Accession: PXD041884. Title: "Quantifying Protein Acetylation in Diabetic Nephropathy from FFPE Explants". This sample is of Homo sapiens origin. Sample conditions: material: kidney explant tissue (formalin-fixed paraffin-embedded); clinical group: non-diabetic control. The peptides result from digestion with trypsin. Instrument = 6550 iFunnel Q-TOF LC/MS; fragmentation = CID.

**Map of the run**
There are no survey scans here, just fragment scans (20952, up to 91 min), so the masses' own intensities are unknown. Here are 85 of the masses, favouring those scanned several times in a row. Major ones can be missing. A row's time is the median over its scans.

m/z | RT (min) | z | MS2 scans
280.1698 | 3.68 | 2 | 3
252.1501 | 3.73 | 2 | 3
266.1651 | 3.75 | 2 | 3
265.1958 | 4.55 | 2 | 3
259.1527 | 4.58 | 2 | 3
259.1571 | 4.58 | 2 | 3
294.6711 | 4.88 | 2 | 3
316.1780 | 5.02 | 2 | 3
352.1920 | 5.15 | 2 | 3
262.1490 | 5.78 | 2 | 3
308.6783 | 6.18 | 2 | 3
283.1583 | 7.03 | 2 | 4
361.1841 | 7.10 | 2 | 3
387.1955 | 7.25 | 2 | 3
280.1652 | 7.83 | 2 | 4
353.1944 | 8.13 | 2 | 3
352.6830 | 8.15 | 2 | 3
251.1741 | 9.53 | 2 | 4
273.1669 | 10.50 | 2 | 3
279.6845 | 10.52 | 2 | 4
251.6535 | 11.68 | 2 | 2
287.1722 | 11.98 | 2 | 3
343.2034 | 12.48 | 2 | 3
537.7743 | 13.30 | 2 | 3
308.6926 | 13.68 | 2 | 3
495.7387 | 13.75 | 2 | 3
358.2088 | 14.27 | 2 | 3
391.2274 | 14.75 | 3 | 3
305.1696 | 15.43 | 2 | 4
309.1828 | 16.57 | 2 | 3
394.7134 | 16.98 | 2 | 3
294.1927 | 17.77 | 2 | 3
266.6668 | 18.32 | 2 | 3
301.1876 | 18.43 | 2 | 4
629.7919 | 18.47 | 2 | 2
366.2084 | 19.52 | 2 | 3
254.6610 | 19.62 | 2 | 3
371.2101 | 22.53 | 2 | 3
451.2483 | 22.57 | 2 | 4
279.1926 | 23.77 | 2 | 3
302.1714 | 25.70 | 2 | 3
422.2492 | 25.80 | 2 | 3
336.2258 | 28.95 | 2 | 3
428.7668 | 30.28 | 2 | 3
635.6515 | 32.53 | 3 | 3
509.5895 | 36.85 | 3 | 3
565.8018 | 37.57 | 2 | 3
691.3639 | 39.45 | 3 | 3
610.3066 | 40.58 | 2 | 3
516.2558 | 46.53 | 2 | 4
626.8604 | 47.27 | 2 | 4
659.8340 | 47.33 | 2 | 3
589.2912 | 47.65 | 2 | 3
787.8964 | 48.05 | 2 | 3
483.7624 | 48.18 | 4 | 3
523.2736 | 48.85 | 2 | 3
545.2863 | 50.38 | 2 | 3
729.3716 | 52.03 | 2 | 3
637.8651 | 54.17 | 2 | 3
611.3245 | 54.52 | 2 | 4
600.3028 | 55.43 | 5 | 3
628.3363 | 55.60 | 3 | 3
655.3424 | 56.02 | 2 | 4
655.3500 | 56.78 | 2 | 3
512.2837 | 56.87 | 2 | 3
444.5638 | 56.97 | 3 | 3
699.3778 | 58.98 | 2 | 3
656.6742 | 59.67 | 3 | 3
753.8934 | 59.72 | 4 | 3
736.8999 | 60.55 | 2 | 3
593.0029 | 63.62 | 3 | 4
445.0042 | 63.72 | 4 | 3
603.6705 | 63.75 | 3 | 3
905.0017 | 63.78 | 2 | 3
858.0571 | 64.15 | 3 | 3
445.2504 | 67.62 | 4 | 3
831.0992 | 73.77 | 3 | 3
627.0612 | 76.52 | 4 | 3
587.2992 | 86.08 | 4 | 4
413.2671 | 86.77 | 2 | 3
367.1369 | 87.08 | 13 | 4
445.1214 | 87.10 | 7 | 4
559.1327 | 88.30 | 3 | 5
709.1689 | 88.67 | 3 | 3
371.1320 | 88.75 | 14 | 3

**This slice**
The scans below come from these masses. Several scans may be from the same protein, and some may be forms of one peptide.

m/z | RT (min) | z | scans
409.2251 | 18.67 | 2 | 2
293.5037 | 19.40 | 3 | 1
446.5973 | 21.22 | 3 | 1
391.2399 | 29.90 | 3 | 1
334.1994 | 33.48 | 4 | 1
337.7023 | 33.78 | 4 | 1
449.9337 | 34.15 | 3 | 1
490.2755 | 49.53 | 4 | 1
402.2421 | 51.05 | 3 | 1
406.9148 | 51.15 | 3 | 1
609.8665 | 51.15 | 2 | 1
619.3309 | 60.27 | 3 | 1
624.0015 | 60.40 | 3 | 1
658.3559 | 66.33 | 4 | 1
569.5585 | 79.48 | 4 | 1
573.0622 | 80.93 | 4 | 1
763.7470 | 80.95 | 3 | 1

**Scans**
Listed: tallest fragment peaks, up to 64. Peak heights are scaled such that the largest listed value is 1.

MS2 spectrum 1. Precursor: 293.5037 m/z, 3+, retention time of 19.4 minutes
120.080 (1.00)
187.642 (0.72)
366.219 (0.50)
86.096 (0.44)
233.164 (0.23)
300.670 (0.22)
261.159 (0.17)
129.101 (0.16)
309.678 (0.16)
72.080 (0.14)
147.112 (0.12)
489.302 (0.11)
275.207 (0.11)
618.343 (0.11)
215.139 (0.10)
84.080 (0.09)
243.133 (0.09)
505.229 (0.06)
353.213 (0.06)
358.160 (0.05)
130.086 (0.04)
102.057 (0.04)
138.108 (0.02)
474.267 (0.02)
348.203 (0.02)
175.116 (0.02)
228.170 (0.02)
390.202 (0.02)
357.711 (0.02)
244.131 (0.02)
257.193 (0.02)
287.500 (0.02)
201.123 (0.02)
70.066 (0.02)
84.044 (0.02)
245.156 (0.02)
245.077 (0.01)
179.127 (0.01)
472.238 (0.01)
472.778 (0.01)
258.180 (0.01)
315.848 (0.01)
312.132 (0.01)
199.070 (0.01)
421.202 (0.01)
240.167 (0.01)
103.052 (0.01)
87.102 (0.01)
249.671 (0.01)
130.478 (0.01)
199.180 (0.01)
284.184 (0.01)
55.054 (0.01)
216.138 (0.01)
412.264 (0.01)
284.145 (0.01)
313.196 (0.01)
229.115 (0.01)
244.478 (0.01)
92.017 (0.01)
Sequence: FLEDVKK
ID confidence: 99%
Peak identities: {"72.08": "Imm-V", "84.04": "Imm-E-18", "84.08": "Imm-K-17", "86.10": "Imm-L/I", "120.08": "Imm-F", "129.10": "y1-18", "130.09": "y1-17", "138.11": "y2^2", "147.11": "y1", "179.13": "y3-17^2", "187.64": "y3^2", "215.14": "LE-28 internal", "228.17": "VK internal", "233.16": "a2", "243.13": "LE internal", "245.08": "ED internal", "245.16": "y4^2", "258.18": "y2-17", "261.16": "b2", "275.21": "y2", "287.50": "prec-18^3", "300.67": "y5-18^2", "309.68": "y5^2", "358.16": "LED internal", "366.22": "y6^2", "390.20": "b3", "472.24": "EDVK internal", "489.30": "y4", "505.23": "b4", "618.34": "y5"}

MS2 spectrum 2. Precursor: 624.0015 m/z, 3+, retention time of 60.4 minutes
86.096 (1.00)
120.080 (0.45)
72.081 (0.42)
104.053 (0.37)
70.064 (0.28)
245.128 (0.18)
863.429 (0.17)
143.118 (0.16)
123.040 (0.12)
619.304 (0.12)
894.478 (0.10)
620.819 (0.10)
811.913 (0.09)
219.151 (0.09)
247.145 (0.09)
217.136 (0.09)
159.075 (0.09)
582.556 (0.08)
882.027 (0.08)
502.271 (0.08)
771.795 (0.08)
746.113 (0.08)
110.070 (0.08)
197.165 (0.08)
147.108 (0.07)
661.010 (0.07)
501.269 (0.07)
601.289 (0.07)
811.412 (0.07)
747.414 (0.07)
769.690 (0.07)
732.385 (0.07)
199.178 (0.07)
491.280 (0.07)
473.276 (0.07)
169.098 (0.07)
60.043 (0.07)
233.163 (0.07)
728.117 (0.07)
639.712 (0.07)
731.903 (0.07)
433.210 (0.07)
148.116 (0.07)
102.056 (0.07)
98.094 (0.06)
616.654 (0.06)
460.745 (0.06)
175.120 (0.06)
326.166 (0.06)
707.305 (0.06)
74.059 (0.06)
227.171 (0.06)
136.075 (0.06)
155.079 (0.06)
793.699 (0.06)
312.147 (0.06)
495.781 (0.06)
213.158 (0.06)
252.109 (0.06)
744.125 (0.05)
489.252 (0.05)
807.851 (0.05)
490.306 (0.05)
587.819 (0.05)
Sequence: FNK(me)PFVFLMIEQNTK
ID confidence: 55%
Peak identities: {"70.06": "Imm-P", "72.08": "Imm-V", "74.06": "y1^2", "86.10": "Imm-L/I", "102.06": "Imm-E", "104.05": "Imm-M", "120.08": "Imm-F", "245.13": "PF internal", "247.15": "FV internal", "495.78": "b8-17^2", "601.29": "y5-18", "619.30": "y5", "732.39": "y6", "747.41": "b6", "811.91": "b13^2", "863.43": "y7", "894.48": "b7"}

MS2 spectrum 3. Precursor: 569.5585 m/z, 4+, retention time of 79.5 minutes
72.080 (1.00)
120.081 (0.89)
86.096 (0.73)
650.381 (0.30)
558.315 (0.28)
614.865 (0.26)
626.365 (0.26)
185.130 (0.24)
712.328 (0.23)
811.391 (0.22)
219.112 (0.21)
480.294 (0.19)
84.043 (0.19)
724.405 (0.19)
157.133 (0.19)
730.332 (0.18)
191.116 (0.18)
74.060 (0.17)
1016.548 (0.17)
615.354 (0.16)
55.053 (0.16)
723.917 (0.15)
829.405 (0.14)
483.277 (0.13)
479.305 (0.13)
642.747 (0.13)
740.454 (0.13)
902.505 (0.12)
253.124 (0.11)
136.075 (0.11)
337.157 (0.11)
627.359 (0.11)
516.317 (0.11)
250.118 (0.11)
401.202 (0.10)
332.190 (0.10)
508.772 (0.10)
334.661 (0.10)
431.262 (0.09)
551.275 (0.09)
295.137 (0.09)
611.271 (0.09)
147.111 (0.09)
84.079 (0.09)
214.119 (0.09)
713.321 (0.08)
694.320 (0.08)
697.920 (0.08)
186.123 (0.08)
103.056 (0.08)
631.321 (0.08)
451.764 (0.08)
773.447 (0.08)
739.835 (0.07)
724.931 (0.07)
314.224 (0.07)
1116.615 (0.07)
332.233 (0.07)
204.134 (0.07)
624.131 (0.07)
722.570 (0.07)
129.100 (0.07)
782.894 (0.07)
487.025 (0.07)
Sequence: ELDRDTVFALVNYIFFKGK
ID confidence: 99%
Peak identities: {"72.08": "Imm-V", "74.06": "y1^2", "84.04": "Imm-E-18", "86.10": "Imm-L/I", "120.08": "Imm-F", "136.08": "Imm-Y", "147.11": "y1", "157.13": "AL-28 internal", "185.13": "AL internal", "186.12": "y2-18", "191.12": "FA-28 internal", "204.13": "y2", "214.12": "VN internal", "219.11": "FA internal", "332.23": "y3", "451.76": "y7^2", "479.31": "y4", "558.32": "y9^2", "611.27": "b5-18", "614.87": "y10^2", "626.37": "y5", "650.38": "y11^2", "712.33": "b6-18", "713.32": "b6-17", "723.92": "y12^2", "730.33": "b6", "773.45": "y13^2", "811.39": "b7-18", "829.41": "b7", "902.51": "y7", "1016.55": "y8"}

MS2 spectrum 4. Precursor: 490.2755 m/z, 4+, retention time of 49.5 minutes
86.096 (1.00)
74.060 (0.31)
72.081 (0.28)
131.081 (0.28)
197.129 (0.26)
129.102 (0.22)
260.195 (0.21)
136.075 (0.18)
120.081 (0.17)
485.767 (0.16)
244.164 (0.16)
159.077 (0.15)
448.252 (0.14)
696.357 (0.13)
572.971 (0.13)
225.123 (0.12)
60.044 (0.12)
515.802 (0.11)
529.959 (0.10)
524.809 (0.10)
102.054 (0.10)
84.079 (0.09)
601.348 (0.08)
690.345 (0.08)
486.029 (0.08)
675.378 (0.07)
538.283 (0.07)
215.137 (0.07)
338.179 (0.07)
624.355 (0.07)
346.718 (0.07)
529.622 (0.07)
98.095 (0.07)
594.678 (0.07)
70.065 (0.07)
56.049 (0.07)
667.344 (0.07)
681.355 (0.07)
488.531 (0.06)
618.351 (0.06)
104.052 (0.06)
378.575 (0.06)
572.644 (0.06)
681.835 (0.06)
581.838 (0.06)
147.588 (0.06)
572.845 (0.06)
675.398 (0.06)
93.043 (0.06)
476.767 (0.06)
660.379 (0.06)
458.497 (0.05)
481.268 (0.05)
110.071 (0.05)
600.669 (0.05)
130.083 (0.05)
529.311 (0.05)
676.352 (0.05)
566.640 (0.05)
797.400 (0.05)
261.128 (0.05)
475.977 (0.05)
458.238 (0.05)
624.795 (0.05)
Sequence: SASLHLPK(me)LSITGTYDLK
ID confidence: 80%
Peak identities: {"60.04": "a1", "70.07": "Imm-P", "74.06": "y1^2", "84.08": "Imm-K-17", "86.10": "Imm-L/I", "110.07": "Imm-H", "129.10": "y1-18", "130.08": "y1-17", "131.08": "a2", "136.08": "Imm-Y", "159.08": "b2", "197.13": "IT-18 internal", "215.14": "IT internal", "260.20": "y2", "261.13": "y4-17^2", "338.18": "SLH internal", "485.77": "prec-18^4", "515.80": "b10-18^2", "524.81": "b10^2", "538.28": "y4", "572.85": "b11-17^2", "600.67": "y16^3", "618.35": "y11-17^2", "624.36": "y17^3", "660.38": "b13^2", "675.38": "y12^2", "696.36": "y6", "797.40": "y7"}

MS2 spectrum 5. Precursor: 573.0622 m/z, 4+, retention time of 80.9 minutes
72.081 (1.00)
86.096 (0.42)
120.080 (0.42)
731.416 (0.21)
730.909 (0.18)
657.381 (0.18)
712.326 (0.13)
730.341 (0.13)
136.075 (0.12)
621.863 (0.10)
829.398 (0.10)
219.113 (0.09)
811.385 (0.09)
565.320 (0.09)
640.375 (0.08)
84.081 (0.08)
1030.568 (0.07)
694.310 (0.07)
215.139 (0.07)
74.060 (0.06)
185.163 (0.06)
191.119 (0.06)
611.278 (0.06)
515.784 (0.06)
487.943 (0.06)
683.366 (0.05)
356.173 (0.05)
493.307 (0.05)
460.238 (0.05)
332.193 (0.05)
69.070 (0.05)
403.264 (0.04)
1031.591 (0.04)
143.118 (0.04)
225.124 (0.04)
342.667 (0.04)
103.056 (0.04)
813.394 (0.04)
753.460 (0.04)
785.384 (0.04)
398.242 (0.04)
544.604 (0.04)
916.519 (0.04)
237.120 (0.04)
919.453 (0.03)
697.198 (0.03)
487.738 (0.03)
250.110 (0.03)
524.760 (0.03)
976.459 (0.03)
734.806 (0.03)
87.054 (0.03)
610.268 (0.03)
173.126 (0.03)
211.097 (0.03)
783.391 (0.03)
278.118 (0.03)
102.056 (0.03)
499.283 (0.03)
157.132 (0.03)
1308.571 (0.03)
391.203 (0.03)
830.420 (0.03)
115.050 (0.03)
Sequence: ELDRDTVFALVNYIFFK(me)GK
ID confidence: 45%
Lower-ranked matches: ELDRDTVFALVNYIFFKGK(me) (40%)
Peak identities for the first candidate: {"72.08": "Imm-V", "74.06": "y1^2", "84.08": "Imm-K-17", "86.10": "Imm-L/I", "87.05": "Imm-N", "102.06": "a1", "120.08": "Imm-F", "136.08": "Imm-Y", "215.14": "a2", "219.11": "FA internal", "225.12": "b2-18", "332.19": "FAL internal", "493.31": "y4", "515.78": "y8^2", "565.32": "y9^2", "611.28": "b5-18", "621.86": "y10^2", "640.38": "y5", "657.38": "y11^2", "712.33": "b6-18", "730.34": "b6", "730.91": "y12^2", "731.42": "y12^2 M+1", "753.46": "y6", "811.39": "b7-18", "829.40": "b7", "916.52": "y7", "976.46": "b8", "1030.57": "y8"}

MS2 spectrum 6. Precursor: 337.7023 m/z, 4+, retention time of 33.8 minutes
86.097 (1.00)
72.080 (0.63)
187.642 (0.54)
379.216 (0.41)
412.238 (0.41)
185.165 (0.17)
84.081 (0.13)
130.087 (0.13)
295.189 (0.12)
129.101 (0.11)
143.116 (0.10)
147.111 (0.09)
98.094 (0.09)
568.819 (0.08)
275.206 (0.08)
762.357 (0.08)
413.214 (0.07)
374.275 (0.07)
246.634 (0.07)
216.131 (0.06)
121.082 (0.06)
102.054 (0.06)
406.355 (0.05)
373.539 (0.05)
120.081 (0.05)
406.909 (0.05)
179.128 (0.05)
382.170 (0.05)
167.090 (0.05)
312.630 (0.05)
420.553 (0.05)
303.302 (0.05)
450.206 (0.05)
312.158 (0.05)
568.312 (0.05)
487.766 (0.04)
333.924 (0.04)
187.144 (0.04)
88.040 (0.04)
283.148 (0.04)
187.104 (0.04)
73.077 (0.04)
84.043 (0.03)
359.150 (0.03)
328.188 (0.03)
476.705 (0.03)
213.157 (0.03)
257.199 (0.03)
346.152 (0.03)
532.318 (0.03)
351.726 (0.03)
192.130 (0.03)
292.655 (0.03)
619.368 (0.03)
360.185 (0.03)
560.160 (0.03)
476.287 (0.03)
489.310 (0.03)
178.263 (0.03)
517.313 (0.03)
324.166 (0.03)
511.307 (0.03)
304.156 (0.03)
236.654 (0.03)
Against scan 1, the neutral mass is about 469.29 Da heavier. Recurring here: scan 1's y1, y2, y3^2 and y4.
Sequence: LVDK(me)FLEDVKK
ID confidence: 60%
Lower-ranked matches: LVDKFLE(me)DVKK (20%)
Peak identities for the first candidate: {"72.08": "Imm-V", "84.04": "Imm-E-18", "84.08": "Imm-K-17", "86.10": "Imm-L/I", "88.04": "Imm-D", "102.05": "Imm-E", "120.08": "Imm-F", "129.10": "y1-18", "130.09": "y1-17", "147.11": "y1", "179.13": "y3-17^2", "185.17": "a2", "187.64": "y3^2", "213.16": "b2", "275.21": "y2", "328.19": "b3", "374.28": "y3", "379.22": "y9^3", "412.24": "y10^3", "487.77": "b8^2", "489.31": "y4", "568.31": "y9^2"}

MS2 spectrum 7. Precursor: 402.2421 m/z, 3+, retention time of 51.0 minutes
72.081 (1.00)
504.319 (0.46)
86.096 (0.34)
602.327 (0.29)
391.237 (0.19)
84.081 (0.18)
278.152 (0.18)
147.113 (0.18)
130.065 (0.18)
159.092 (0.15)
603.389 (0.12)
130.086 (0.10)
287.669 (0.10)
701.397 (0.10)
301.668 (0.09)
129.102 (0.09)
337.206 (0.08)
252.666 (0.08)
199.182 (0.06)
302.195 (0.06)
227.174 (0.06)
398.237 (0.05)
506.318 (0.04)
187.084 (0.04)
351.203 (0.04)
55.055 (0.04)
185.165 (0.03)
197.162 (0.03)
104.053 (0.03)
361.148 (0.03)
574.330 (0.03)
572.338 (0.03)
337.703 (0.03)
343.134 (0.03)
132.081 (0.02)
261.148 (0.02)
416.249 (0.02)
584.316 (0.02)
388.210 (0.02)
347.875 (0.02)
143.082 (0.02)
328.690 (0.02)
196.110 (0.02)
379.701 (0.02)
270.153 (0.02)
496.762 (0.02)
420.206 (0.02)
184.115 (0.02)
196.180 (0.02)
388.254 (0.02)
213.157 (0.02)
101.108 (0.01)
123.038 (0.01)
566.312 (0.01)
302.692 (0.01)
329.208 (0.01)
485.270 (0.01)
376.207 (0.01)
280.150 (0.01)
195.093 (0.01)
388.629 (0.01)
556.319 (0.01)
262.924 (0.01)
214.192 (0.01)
Sequence: KLSSWVLLMK
ID confidence: 99%
Peak identities: {"72.08": "Imm-V", "84.08": "Imm-K-17", "86.10": "Imm-L/I", "101.11": "a1", "104.05": "Imm-M", "129.10": "y1-18", "130.09": "y1-17", "147.11": "y1", "159.09": "Imm-W", "199.18": "LL-28 internal", "214.19": "a2", "227.17": "LL internal", "252.67": "y4^2", "278.15": "y2", "301.67": "b5^2", "302.20": "y5^2", "351.20": "b6^2", "361.15": "SSW internal", "388.25": "a4", "391.24": "y3", "398.24": "b4-18", "416.25": "b4", "504.32": "y4", "574.33": "a5", "584.32": "b5-18", "602.33": "b5", "603.39": "y5", "701.40": "b6"}

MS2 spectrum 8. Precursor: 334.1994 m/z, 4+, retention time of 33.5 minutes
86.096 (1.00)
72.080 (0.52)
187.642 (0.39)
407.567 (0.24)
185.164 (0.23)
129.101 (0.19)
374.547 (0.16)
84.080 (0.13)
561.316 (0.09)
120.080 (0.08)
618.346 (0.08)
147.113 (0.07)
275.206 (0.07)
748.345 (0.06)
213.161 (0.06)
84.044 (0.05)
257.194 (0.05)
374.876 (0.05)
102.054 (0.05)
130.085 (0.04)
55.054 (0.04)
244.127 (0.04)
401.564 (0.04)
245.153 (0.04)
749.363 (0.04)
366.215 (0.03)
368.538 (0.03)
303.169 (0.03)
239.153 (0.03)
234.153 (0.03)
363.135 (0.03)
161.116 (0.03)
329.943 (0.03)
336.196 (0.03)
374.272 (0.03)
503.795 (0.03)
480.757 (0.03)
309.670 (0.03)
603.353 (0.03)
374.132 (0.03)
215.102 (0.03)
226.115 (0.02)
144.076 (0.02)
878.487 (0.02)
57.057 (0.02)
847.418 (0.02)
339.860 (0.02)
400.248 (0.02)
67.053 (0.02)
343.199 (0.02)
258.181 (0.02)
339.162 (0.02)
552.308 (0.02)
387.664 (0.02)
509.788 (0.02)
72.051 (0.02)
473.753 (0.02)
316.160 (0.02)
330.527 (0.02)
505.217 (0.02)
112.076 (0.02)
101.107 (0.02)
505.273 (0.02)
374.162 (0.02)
Compared with scan 1, this peptide measures about 455.28 Da heavier. The peaks in common include scan 1's y1, y2, y3^2, y4^2, y5 and y6^2.
Sequence: LVDKFLEDVKK
ID confidence: 99%
Peak identities: {"72.08": "Imm-V", "84.04": "Imm-E-18", "84.08": "Imm-K-17", "86.10": "Imm-L/I", "101.11": "Imm-K", "102.05": "Imm-E", "120.08": "Imm-F", "129.10": "y1-18", "130.09": "y1-17", "147.11": "y1", "185.16": "a2", "187.64": "y3^2", "213.16": "b2", "215.10": "VD internal", "244.13": "DK internal", "245.15": "y4^2", "258.18": "y2-17", "275.21": "y2", "329.94": "prec-17^4", "343.20": "VDK internal", "366.22": "y6^2", "374.27": "y3", "374.55": "y9^3", "407.57": "y10^3", "480.76": "b8^2", "503.80": "y8^2", "552.31": "y9-18^2", "561.32": "y9^2", "603.35": "b5", "618.35": "y5", "878.49": "y7"}

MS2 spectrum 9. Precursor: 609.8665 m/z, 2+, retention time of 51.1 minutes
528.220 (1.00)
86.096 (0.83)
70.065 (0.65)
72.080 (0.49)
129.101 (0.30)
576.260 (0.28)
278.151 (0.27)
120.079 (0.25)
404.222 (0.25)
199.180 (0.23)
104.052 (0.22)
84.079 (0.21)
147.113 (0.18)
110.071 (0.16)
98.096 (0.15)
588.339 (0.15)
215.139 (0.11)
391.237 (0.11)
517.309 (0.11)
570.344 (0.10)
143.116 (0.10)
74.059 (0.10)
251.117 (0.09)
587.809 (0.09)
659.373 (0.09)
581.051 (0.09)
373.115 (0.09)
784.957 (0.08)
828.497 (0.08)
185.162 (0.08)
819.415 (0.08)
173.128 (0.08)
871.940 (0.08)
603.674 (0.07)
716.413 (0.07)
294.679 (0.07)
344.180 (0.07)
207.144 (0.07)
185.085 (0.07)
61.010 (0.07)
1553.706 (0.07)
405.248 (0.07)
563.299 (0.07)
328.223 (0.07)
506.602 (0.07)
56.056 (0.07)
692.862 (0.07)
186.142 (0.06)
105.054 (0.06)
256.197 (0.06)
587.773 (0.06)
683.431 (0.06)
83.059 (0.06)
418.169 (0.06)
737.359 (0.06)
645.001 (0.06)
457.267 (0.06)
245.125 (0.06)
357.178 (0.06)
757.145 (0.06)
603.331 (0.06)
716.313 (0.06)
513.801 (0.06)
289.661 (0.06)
Sequence: K(me)LSSWVLLMK
ID confidence: 40%
Peak identities: {"72.08": "Imm-V", "84.08": "Imm-K-17", "86.10": "Imm-L/I", "104.05": "Imm-M", "129.10": "y1-18", "147.11": "y1", "256.20": "b2", "278.15": "y2", "391.24": "y3", "828.50": "b7"}

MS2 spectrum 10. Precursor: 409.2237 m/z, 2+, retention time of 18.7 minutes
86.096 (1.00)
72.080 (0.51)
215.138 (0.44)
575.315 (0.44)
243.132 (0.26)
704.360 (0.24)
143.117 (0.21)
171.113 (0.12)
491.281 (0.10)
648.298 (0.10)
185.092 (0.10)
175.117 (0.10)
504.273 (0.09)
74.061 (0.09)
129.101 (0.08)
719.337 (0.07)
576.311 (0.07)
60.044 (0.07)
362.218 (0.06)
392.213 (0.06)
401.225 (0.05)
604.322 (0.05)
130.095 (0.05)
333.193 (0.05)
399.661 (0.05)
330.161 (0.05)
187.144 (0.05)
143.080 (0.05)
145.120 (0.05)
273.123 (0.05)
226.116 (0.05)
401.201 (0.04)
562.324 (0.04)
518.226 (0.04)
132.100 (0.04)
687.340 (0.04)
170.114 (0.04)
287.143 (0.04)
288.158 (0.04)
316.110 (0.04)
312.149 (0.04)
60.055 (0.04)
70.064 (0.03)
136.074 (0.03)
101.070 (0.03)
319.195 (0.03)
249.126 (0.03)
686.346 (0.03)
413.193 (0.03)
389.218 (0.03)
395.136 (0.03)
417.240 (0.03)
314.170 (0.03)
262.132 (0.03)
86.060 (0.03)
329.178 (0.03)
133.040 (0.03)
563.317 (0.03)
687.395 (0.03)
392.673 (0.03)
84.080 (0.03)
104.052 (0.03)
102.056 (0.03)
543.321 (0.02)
Sequence: LEASIER
ID confidence: 45%
Lower-ranked matches: IEASLER (45%)
Peak identities for the first candidate: {"60.04": "Imm-S", "86.10": "Imm-L/I", "102.06": "Imm-E", "175.12": "y1", "215.14": "a2", "243.13": "b2", "288.16": "y5^2", "314.17": "b3", "330.16": "SIE internal", "401.20": "b4", "417.24": "y3", "504.27": "y4", "575.32": "y5", "686.35": "y6-18", "687.34": "y6-17", "704.36": "y6"}

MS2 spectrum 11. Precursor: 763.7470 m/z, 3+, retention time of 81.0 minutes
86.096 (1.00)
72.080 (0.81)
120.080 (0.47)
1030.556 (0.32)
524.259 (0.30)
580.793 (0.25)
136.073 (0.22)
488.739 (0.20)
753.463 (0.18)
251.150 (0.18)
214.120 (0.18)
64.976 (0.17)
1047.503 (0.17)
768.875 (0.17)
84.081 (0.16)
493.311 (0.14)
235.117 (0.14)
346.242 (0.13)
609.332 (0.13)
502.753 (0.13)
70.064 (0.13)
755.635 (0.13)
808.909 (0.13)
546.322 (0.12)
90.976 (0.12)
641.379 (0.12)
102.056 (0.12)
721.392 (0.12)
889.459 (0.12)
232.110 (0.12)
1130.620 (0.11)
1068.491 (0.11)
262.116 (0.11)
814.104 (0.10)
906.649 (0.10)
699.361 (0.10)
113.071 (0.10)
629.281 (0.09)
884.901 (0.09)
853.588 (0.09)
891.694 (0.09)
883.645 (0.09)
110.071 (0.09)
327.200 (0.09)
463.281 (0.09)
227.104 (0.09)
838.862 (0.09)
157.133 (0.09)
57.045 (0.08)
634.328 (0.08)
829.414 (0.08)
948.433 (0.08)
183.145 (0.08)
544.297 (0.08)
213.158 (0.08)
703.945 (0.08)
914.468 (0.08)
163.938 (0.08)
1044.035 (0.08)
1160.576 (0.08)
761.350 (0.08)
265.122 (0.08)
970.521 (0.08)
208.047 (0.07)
Against scan 3, the neutral mass is about 14.01 Da heavier. Recurring here: that scan's b7. Moved by the same mass: that scan's y3 to 346.24, y4 to 493.31, y8 to 1030.56.
Sequence: ELDRDTVFALVNYIFFK(me)GK
ID confidence: 80%
Lower-ranked matches: ELDRDTVFALVNYIFFKGK(me) (10%)
Peak identities for the first candidate: {"72.08": "Imm-V", "84.08": "Imm-K-17", "86.10": "Imm-L/I", "102.06": "a1", "120.08": "Imm-F", "136.07": "Imm-Y", "213.16": "LV internal", "327.20": "LVN internal", "346.24": "y3", "488.74": "b8^2", "493.31": "y4", "524.26": "b9^2", "580.79": "b10^2", "629.28": "b5", "753.46": "y6", "768.88": "b13^2", "829.41": "b7", "1030.56": "y8", "1047.50": "b9", "1160.58": "b10"}

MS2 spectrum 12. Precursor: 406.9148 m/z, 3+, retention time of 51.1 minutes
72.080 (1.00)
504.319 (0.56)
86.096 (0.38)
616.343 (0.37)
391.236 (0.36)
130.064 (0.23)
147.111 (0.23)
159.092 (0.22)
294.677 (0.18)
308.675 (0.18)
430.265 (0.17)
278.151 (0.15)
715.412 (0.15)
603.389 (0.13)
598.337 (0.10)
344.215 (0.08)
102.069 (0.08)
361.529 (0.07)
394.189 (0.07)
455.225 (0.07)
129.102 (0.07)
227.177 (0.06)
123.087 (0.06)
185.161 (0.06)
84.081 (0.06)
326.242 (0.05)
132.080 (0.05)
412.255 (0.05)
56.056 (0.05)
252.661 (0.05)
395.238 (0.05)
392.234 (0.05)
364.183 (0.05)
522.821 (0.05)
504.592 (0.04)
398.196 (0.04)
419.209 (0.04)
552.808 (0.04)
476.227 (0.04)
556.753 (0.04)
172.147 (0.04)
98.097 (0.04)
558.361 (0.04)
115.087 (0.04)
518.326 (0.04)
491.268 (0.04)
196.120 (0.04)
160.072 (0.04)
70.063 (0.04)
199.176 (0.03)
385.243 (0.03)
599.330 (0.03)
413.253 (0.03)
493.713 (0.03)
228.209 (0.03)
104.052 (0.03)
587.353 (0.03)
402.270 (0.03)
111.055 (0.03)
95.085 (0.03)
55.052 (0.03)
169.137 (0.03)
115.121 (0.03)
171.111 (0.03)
Relative to scan 7, the neutral mass is about 14.02 Da heavier. Recurring here: scan 7's y1, y2, y3, y4, y4^2 and y5. Moved by the same mass, divided by the ion's charge: scan 7's b4 to 430.27, b5 to 616.34, b5^2 to 308.68, b6 to 715.41.
Sequence: K(me)LSSWVLLMK
ID confidence: 80%
Peak identities: {"72.08": "Imm-V", "84.08": "Imm-K-17", "86.10": "Imm-L/I", "104.05": "Imm-M", "115.12": "a1", "129.10": "y1-18", "147.11": "y1", "159.09": "Imm-W", "196.12": "y3^2", "227.18": "LL internal", "228.21": "a2", "252.66": "y4^2", "278.15": "y2", "308.68": "b5^2", "326.24": "VLL internal", "391.24": "y3", "395.24": "y6^2", "402.27": "a4", "412.26": "b4-18", "430.27": "b4", "504.32": "y4", "598.34": "b5-18", "603.39": "y5", "616.34": "b5", "715.41": "b6"}

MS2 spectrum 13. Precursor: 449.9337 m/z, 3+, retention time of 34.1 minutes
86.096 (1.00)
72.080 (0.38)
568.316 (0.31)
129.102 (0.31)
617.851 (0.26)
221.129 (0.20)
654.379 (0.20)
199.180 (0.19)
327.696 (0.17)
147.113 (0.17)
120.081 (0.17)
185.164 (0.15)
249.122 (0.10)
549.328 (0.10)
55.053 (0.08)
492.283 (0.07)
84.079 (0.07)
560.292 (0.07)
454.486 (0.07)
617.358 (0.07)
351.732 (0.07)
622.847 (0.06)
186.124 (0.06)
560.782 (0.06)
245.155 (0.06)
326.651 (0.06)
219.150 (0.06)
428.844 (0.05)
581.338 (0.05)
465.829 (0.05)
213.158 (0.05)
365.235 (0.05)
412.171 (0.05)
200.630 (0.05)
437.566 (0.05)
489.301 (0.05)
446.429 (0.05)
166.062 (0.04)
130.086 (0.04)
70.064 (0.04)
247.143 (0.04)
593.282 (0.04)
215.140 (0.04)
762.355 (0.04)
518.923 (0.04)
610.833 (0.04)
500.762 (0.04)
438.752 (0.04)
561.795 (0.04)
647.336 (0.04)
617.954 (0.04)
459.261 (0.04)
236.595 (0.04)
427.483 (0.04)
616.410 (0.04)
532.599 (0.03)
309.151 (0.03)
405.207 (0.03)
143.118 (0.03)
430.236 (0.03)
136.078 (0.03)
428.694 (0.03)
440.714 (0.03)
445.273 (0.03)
Relative to scan 8, this peptide measures about 14.01 Da heavier. Recurring here: scan 8's b2, y1 and y4^2. Moved by the same mass, divided by the ion's charge: that scan's b5 to 617.36, y9^2 to 568.32.
Sequence: LVDK(me)FLEDVKK
ID confidence: 70%
Lower-ranked matches: LVD(me)KFLEDVKK (15%)
Peak identities for the first candidate: {"72.08": "Imm-V", "84.08": "Imm-K-17", "86.10": "Imm-L/I", "120.08": "Imm-F", "129.10": "y1-18", "130.09": "y1-17", "147.11": "y1", "185.16": "a2", "213.16": "b2", "245.16": "y4^2", "405.21": "DK(me)F internal", "489.30": "y4", "568.32": "y9^2", "617.36": "b5", "617.85": "y10^2"}

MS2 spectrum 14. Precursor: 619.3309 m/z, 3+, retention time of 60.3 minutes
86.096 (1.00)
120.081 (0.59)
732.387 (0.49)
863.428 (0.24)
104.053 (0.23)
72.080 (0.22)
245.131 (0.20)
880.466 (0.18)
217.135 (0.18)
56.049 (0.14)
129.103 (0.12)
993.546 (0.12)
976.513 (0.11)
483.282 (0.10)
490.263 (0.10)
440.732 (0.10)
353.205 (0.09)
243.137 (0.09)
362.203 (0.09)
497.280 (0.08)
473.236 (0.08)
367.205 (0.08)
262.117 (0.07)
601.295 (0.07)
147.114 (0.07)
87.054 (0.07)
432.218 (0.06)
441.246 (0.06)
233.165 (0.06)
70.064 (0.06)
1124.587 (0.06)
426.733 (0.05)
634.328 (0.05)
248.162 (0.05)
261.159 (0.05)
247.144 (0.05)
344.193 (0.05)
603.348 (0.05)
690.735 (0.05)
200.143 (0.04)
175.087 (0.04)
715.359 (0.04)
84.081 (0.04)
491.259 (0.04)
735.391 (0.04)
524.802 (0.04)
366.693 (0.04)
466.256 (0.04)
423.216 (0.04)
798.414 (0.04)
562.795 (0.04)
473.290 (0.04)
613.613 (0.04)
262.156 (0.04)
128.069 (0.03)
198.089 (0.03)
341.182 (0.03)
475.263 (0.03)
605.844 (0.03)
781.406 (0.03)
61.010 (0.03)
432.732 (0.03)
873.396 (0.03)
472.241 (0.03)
Sequence: FNKPFVFLMIEQNTK
ID confidence: 99%
Peak identities: {"70.06": "Imm-P", "72.08": "Imm-V", "84.08": "Imm-K-17", "86.10": "Imm-L/I", "87.05": "Imm-N", "104.05": "Imm-M", "120.08": "Imm-F", "129.10": "y1-18", "147.11": "y1", "217.14": "LM-28 internal", "233.17": "FL-28 internal", "245.13": "LM internal", "247.14": "FV internal", "248.16": "y2", "261.16": "FL internal", "262.12": "b2", "344.19": "y3-18", "362.20": "y3", "366.69": "y6^2", "367.21": "b6^2", "423.22": "y7-18^2", "432.22": "y7^2", "440.73": "b7^2", "473.24": "y4-17", "490.26": "y4", "497.28": "b8^2", "562.80": "b9^2", "601.30": "y5-18", "634.33": "b5", "715.36": "y6-17", "732.39": "y6", "735.39": "PFVFLM internal", "863.43": "y7", "880.47": "b7", "976.51": "y8", "993.55": "b8", "1124.59": "b9"}

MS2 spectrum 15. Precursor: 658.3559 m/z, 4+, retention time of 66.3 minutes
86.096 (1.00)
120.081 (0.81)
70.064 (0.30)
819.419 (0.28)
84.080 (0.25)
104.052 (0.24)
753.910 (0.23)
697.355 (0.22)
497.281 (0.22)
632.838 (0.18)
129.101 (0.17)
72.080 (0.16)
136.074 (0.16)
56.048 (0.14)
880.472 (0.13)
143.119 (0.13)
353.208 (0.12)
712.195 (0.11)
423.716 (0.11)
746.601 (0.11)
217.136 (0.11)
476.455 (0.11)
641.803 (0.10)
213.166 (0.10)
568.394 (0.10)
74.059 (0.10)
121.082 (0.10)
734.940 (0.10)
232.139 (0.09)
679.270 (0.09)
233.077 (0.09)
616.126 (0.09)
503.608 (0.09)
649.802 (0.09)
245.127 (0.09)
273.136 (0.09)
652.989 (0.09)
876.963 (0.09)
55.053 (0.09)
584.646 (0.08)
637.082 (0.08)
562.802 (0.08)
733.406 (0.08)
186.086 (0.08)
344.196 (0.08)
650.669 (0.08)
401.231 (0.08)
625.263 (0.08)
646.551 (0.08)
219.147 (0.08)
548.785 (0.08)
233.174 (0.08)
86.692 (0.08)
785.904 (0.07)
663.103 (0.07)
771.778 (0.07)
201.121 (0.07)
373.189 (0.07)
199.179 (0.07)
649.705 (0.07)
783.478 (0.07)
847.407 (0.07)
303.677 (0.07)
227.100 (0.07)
Sequence: FNKPFVFLMIEQNTK(me)SPLFMGK
ID confidence: 30%
Peak identities: {"70.06": "Imm-P", "72.08": "Imm-V", "74.06": "y1^2", "84.08": "Imm-K-17", "86.10": "Imm-L/I", "104.05": "Imm-M", "120.08": "Imm-F", "129.10": "y1-18", "217.14": "PF-28 internal", "245.13": "PF internal", "344.20": "PFV internal", "373.19": "b3-17", "497.28": "b8^2", "562.80": "b9^2", "632.84": "y11^2", "697.36": "y12^2", "733.41": "b6", "753.91": "y13^2", "819.42": "y14^2", "880.47": "b7"}

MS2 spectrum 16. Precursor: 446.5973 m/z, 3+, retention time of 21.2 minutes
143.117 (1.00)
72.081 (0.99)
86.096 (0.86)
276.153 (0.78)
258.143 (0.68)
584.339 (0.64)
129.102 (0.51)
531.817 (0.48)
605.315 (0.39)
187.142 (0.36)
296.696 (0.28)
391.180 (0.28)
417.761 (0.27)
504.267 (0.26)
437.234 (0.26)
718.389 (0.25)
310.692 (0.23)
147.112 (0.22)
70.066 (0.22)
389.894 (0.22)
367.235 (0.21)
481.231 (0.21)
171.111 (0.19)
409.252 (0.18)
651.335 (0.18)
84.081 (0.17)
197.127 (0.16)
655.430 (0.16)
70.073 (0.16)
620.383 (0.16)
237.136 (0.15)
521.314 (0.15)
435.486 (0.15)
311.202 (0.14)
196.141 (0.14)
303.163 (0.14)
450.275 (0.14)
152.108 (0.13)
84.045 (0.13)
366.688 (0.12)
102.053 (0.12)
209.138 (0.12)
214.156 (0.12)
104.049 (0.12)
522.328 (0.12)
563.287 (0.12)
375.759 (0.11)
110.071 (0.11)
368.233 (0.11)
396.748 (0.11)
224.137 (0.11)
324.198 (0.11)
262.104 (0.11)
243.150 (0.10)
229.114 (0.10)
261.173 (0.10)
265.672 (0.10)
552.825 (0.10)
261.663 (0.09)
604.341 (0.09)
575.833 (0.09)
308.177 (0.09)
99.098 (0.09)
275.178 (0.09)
Sequence: AVHK(me)AVLTIDEK
ID confidence: 85%
Peak identities: {"72.08": "Imm-V", "84.05": "Imm-E-18", "84.08": "Imm-K-17", "86.10": "Imm-L/I", "102.05": "Imm-E", "110.07": "Imm-H", "129.10": "y1-18", "143.12": "a2", "147.11": "y1", "171.11": "b2", "214.16": "K(me)A internal", "229.11": "ID internal", "258.14": "y2-18", "276.15": "y2", "303.16": "y5^2", "308.18": "b3", "310.69": "b6^2", "367.24": "b7^2", "389.89": "y10^3", "391.18": "y3", "409.25": "b8-17^2", "417.76": "b8^2", "450.28": "b4", "504.27": "y4", "521.31": "b5", "531.82": "b10^2", "575.83": "y10-17^2", "584.34": "y10^2", "605.32": "y5", "620.38": "b6", "718.39": "y6"}

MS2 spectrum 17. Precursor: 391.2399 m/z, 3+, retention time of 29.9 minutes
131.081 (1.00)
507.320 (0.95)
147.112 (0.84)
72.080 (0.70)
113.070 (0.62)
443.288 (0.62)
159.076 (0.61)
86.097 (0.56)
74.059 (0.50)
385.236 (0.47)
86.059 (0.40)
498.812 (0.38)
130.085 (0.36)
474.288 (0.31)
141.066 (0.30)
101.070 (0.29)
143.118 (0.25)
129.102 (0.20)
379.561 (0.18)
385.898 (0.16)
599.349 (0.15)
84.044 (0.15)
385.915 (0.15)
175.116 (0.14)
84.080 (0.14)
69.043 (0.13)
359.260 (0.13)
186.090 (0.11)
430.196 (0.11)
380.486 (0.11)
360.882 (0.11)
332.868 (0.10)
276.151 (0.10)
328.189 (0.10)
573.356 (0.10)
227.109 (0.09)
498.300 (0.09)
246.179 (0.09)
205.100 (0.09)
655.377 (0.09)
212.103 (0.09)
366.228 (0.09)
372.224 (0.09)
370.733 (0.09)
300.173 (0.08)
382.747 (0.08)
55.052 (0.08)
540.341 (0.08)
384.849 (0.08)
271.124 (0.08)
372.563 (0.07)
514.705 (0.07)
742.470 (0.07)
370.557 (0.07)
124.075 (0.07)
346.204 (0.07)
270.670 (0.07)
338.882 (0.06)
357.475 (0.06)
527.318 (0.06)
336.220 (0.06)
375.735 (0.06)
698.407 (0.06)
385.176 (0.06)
Sequence: GTQGK(me)IVDLVK
ID confidence: 85%
Peak identities: {"72.08": "Imm-V", "74.06": "y1^2", "84.04": "Imm-Q-17", "84.08": "Imm-K-17", "86.10": "Imm-L/I", "101.07": "Imm-Q", "129.10": "y1-18", "130.09": "y1-17", "131.08": "a2", "141.07": "b2-18", "147.11": "y1", "159.08": "b2", "246.18": "y2", "300.17": "b6^2", "359.26": "y3", "385.24": "prec-18^3", "443.29": "y8^2", "474.29": "y4", "498.81": "y9-17^2", "507.32": "y9^2", "573.36": "y5", "599.35": "b6", "698.41": "b7"}

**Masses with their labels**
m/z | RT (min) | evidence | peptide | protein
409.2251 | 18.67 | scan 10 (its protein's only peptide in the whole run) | LEASIER (I or L uncertain) | GNG12 (or a close relative) (rests on one peptide)
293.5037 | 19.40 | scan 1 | FLEDVKK | SERPINA1
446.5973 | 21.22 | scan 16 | AVHK(me)AVLTIDEK | SERPINA1
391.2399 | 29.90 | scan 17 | GTQGK(me)IVDLVK | SERPINA1
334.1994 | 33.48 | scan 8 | LVDKFLEDVKK | SERPINA1
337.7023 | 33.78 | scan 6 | LVDK(me)FLEDVKK (uncertain) | SERPINA1, if the peptide is right
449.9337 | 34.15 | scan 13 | LVDK(me)FLEDVKK (site uncertain) | SERPINA1
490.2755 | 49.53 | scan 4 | SASLHLPK(me)LSITGTYDLK (uncertain) | SERPINA1, if the peptide is right
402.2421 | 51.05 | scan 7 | KLSSWVLLMK | SERPINA1
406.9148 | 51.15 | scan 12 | K(me)LSSWVLLMK (uncertain) | SERPINA1, if the peptide is right
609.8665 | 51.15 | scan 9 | K(me)LSSWVLLMK (only a guess) | SERPINA1, if the peptide is right
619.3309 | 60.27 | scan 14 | FNKPFVFLMIEQNTK | SERPINA1
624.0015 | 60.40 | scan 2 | FNK(me)PFVFLMIEQNTK (uncertain) | SERPINA1, if the peptide is right
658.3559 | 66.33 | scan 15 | FNKPFVFLMIEQNTK(me)SPLFMGK (only a guess) | SERPINA1, if the peptide is right
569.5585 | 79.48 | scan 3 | ELDRDTVFALVNYIFFKGK | SERPINA1
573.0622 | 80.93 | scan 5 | ELDRDTVFALVNYIFFK(me)GK (site uncertain) | SERPINA1
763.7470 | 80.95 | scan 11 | ELDRDTVFALVNYIFFK(me)GK (site uncertain) | SERPINA1

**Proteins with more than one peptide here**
- Scans 1, 3, 5, 7, 8, 11, 13, 14, 16 and 17: 7 peptides of Alpha-1-antitrypsin (SERPINA1, P01009). These scans cover residues 150-160, 188-217, 258-267, 356-367 and 390-404 of its 418 residues. Scans 2, 4, 6, 9, 12 and 15 may belong here too.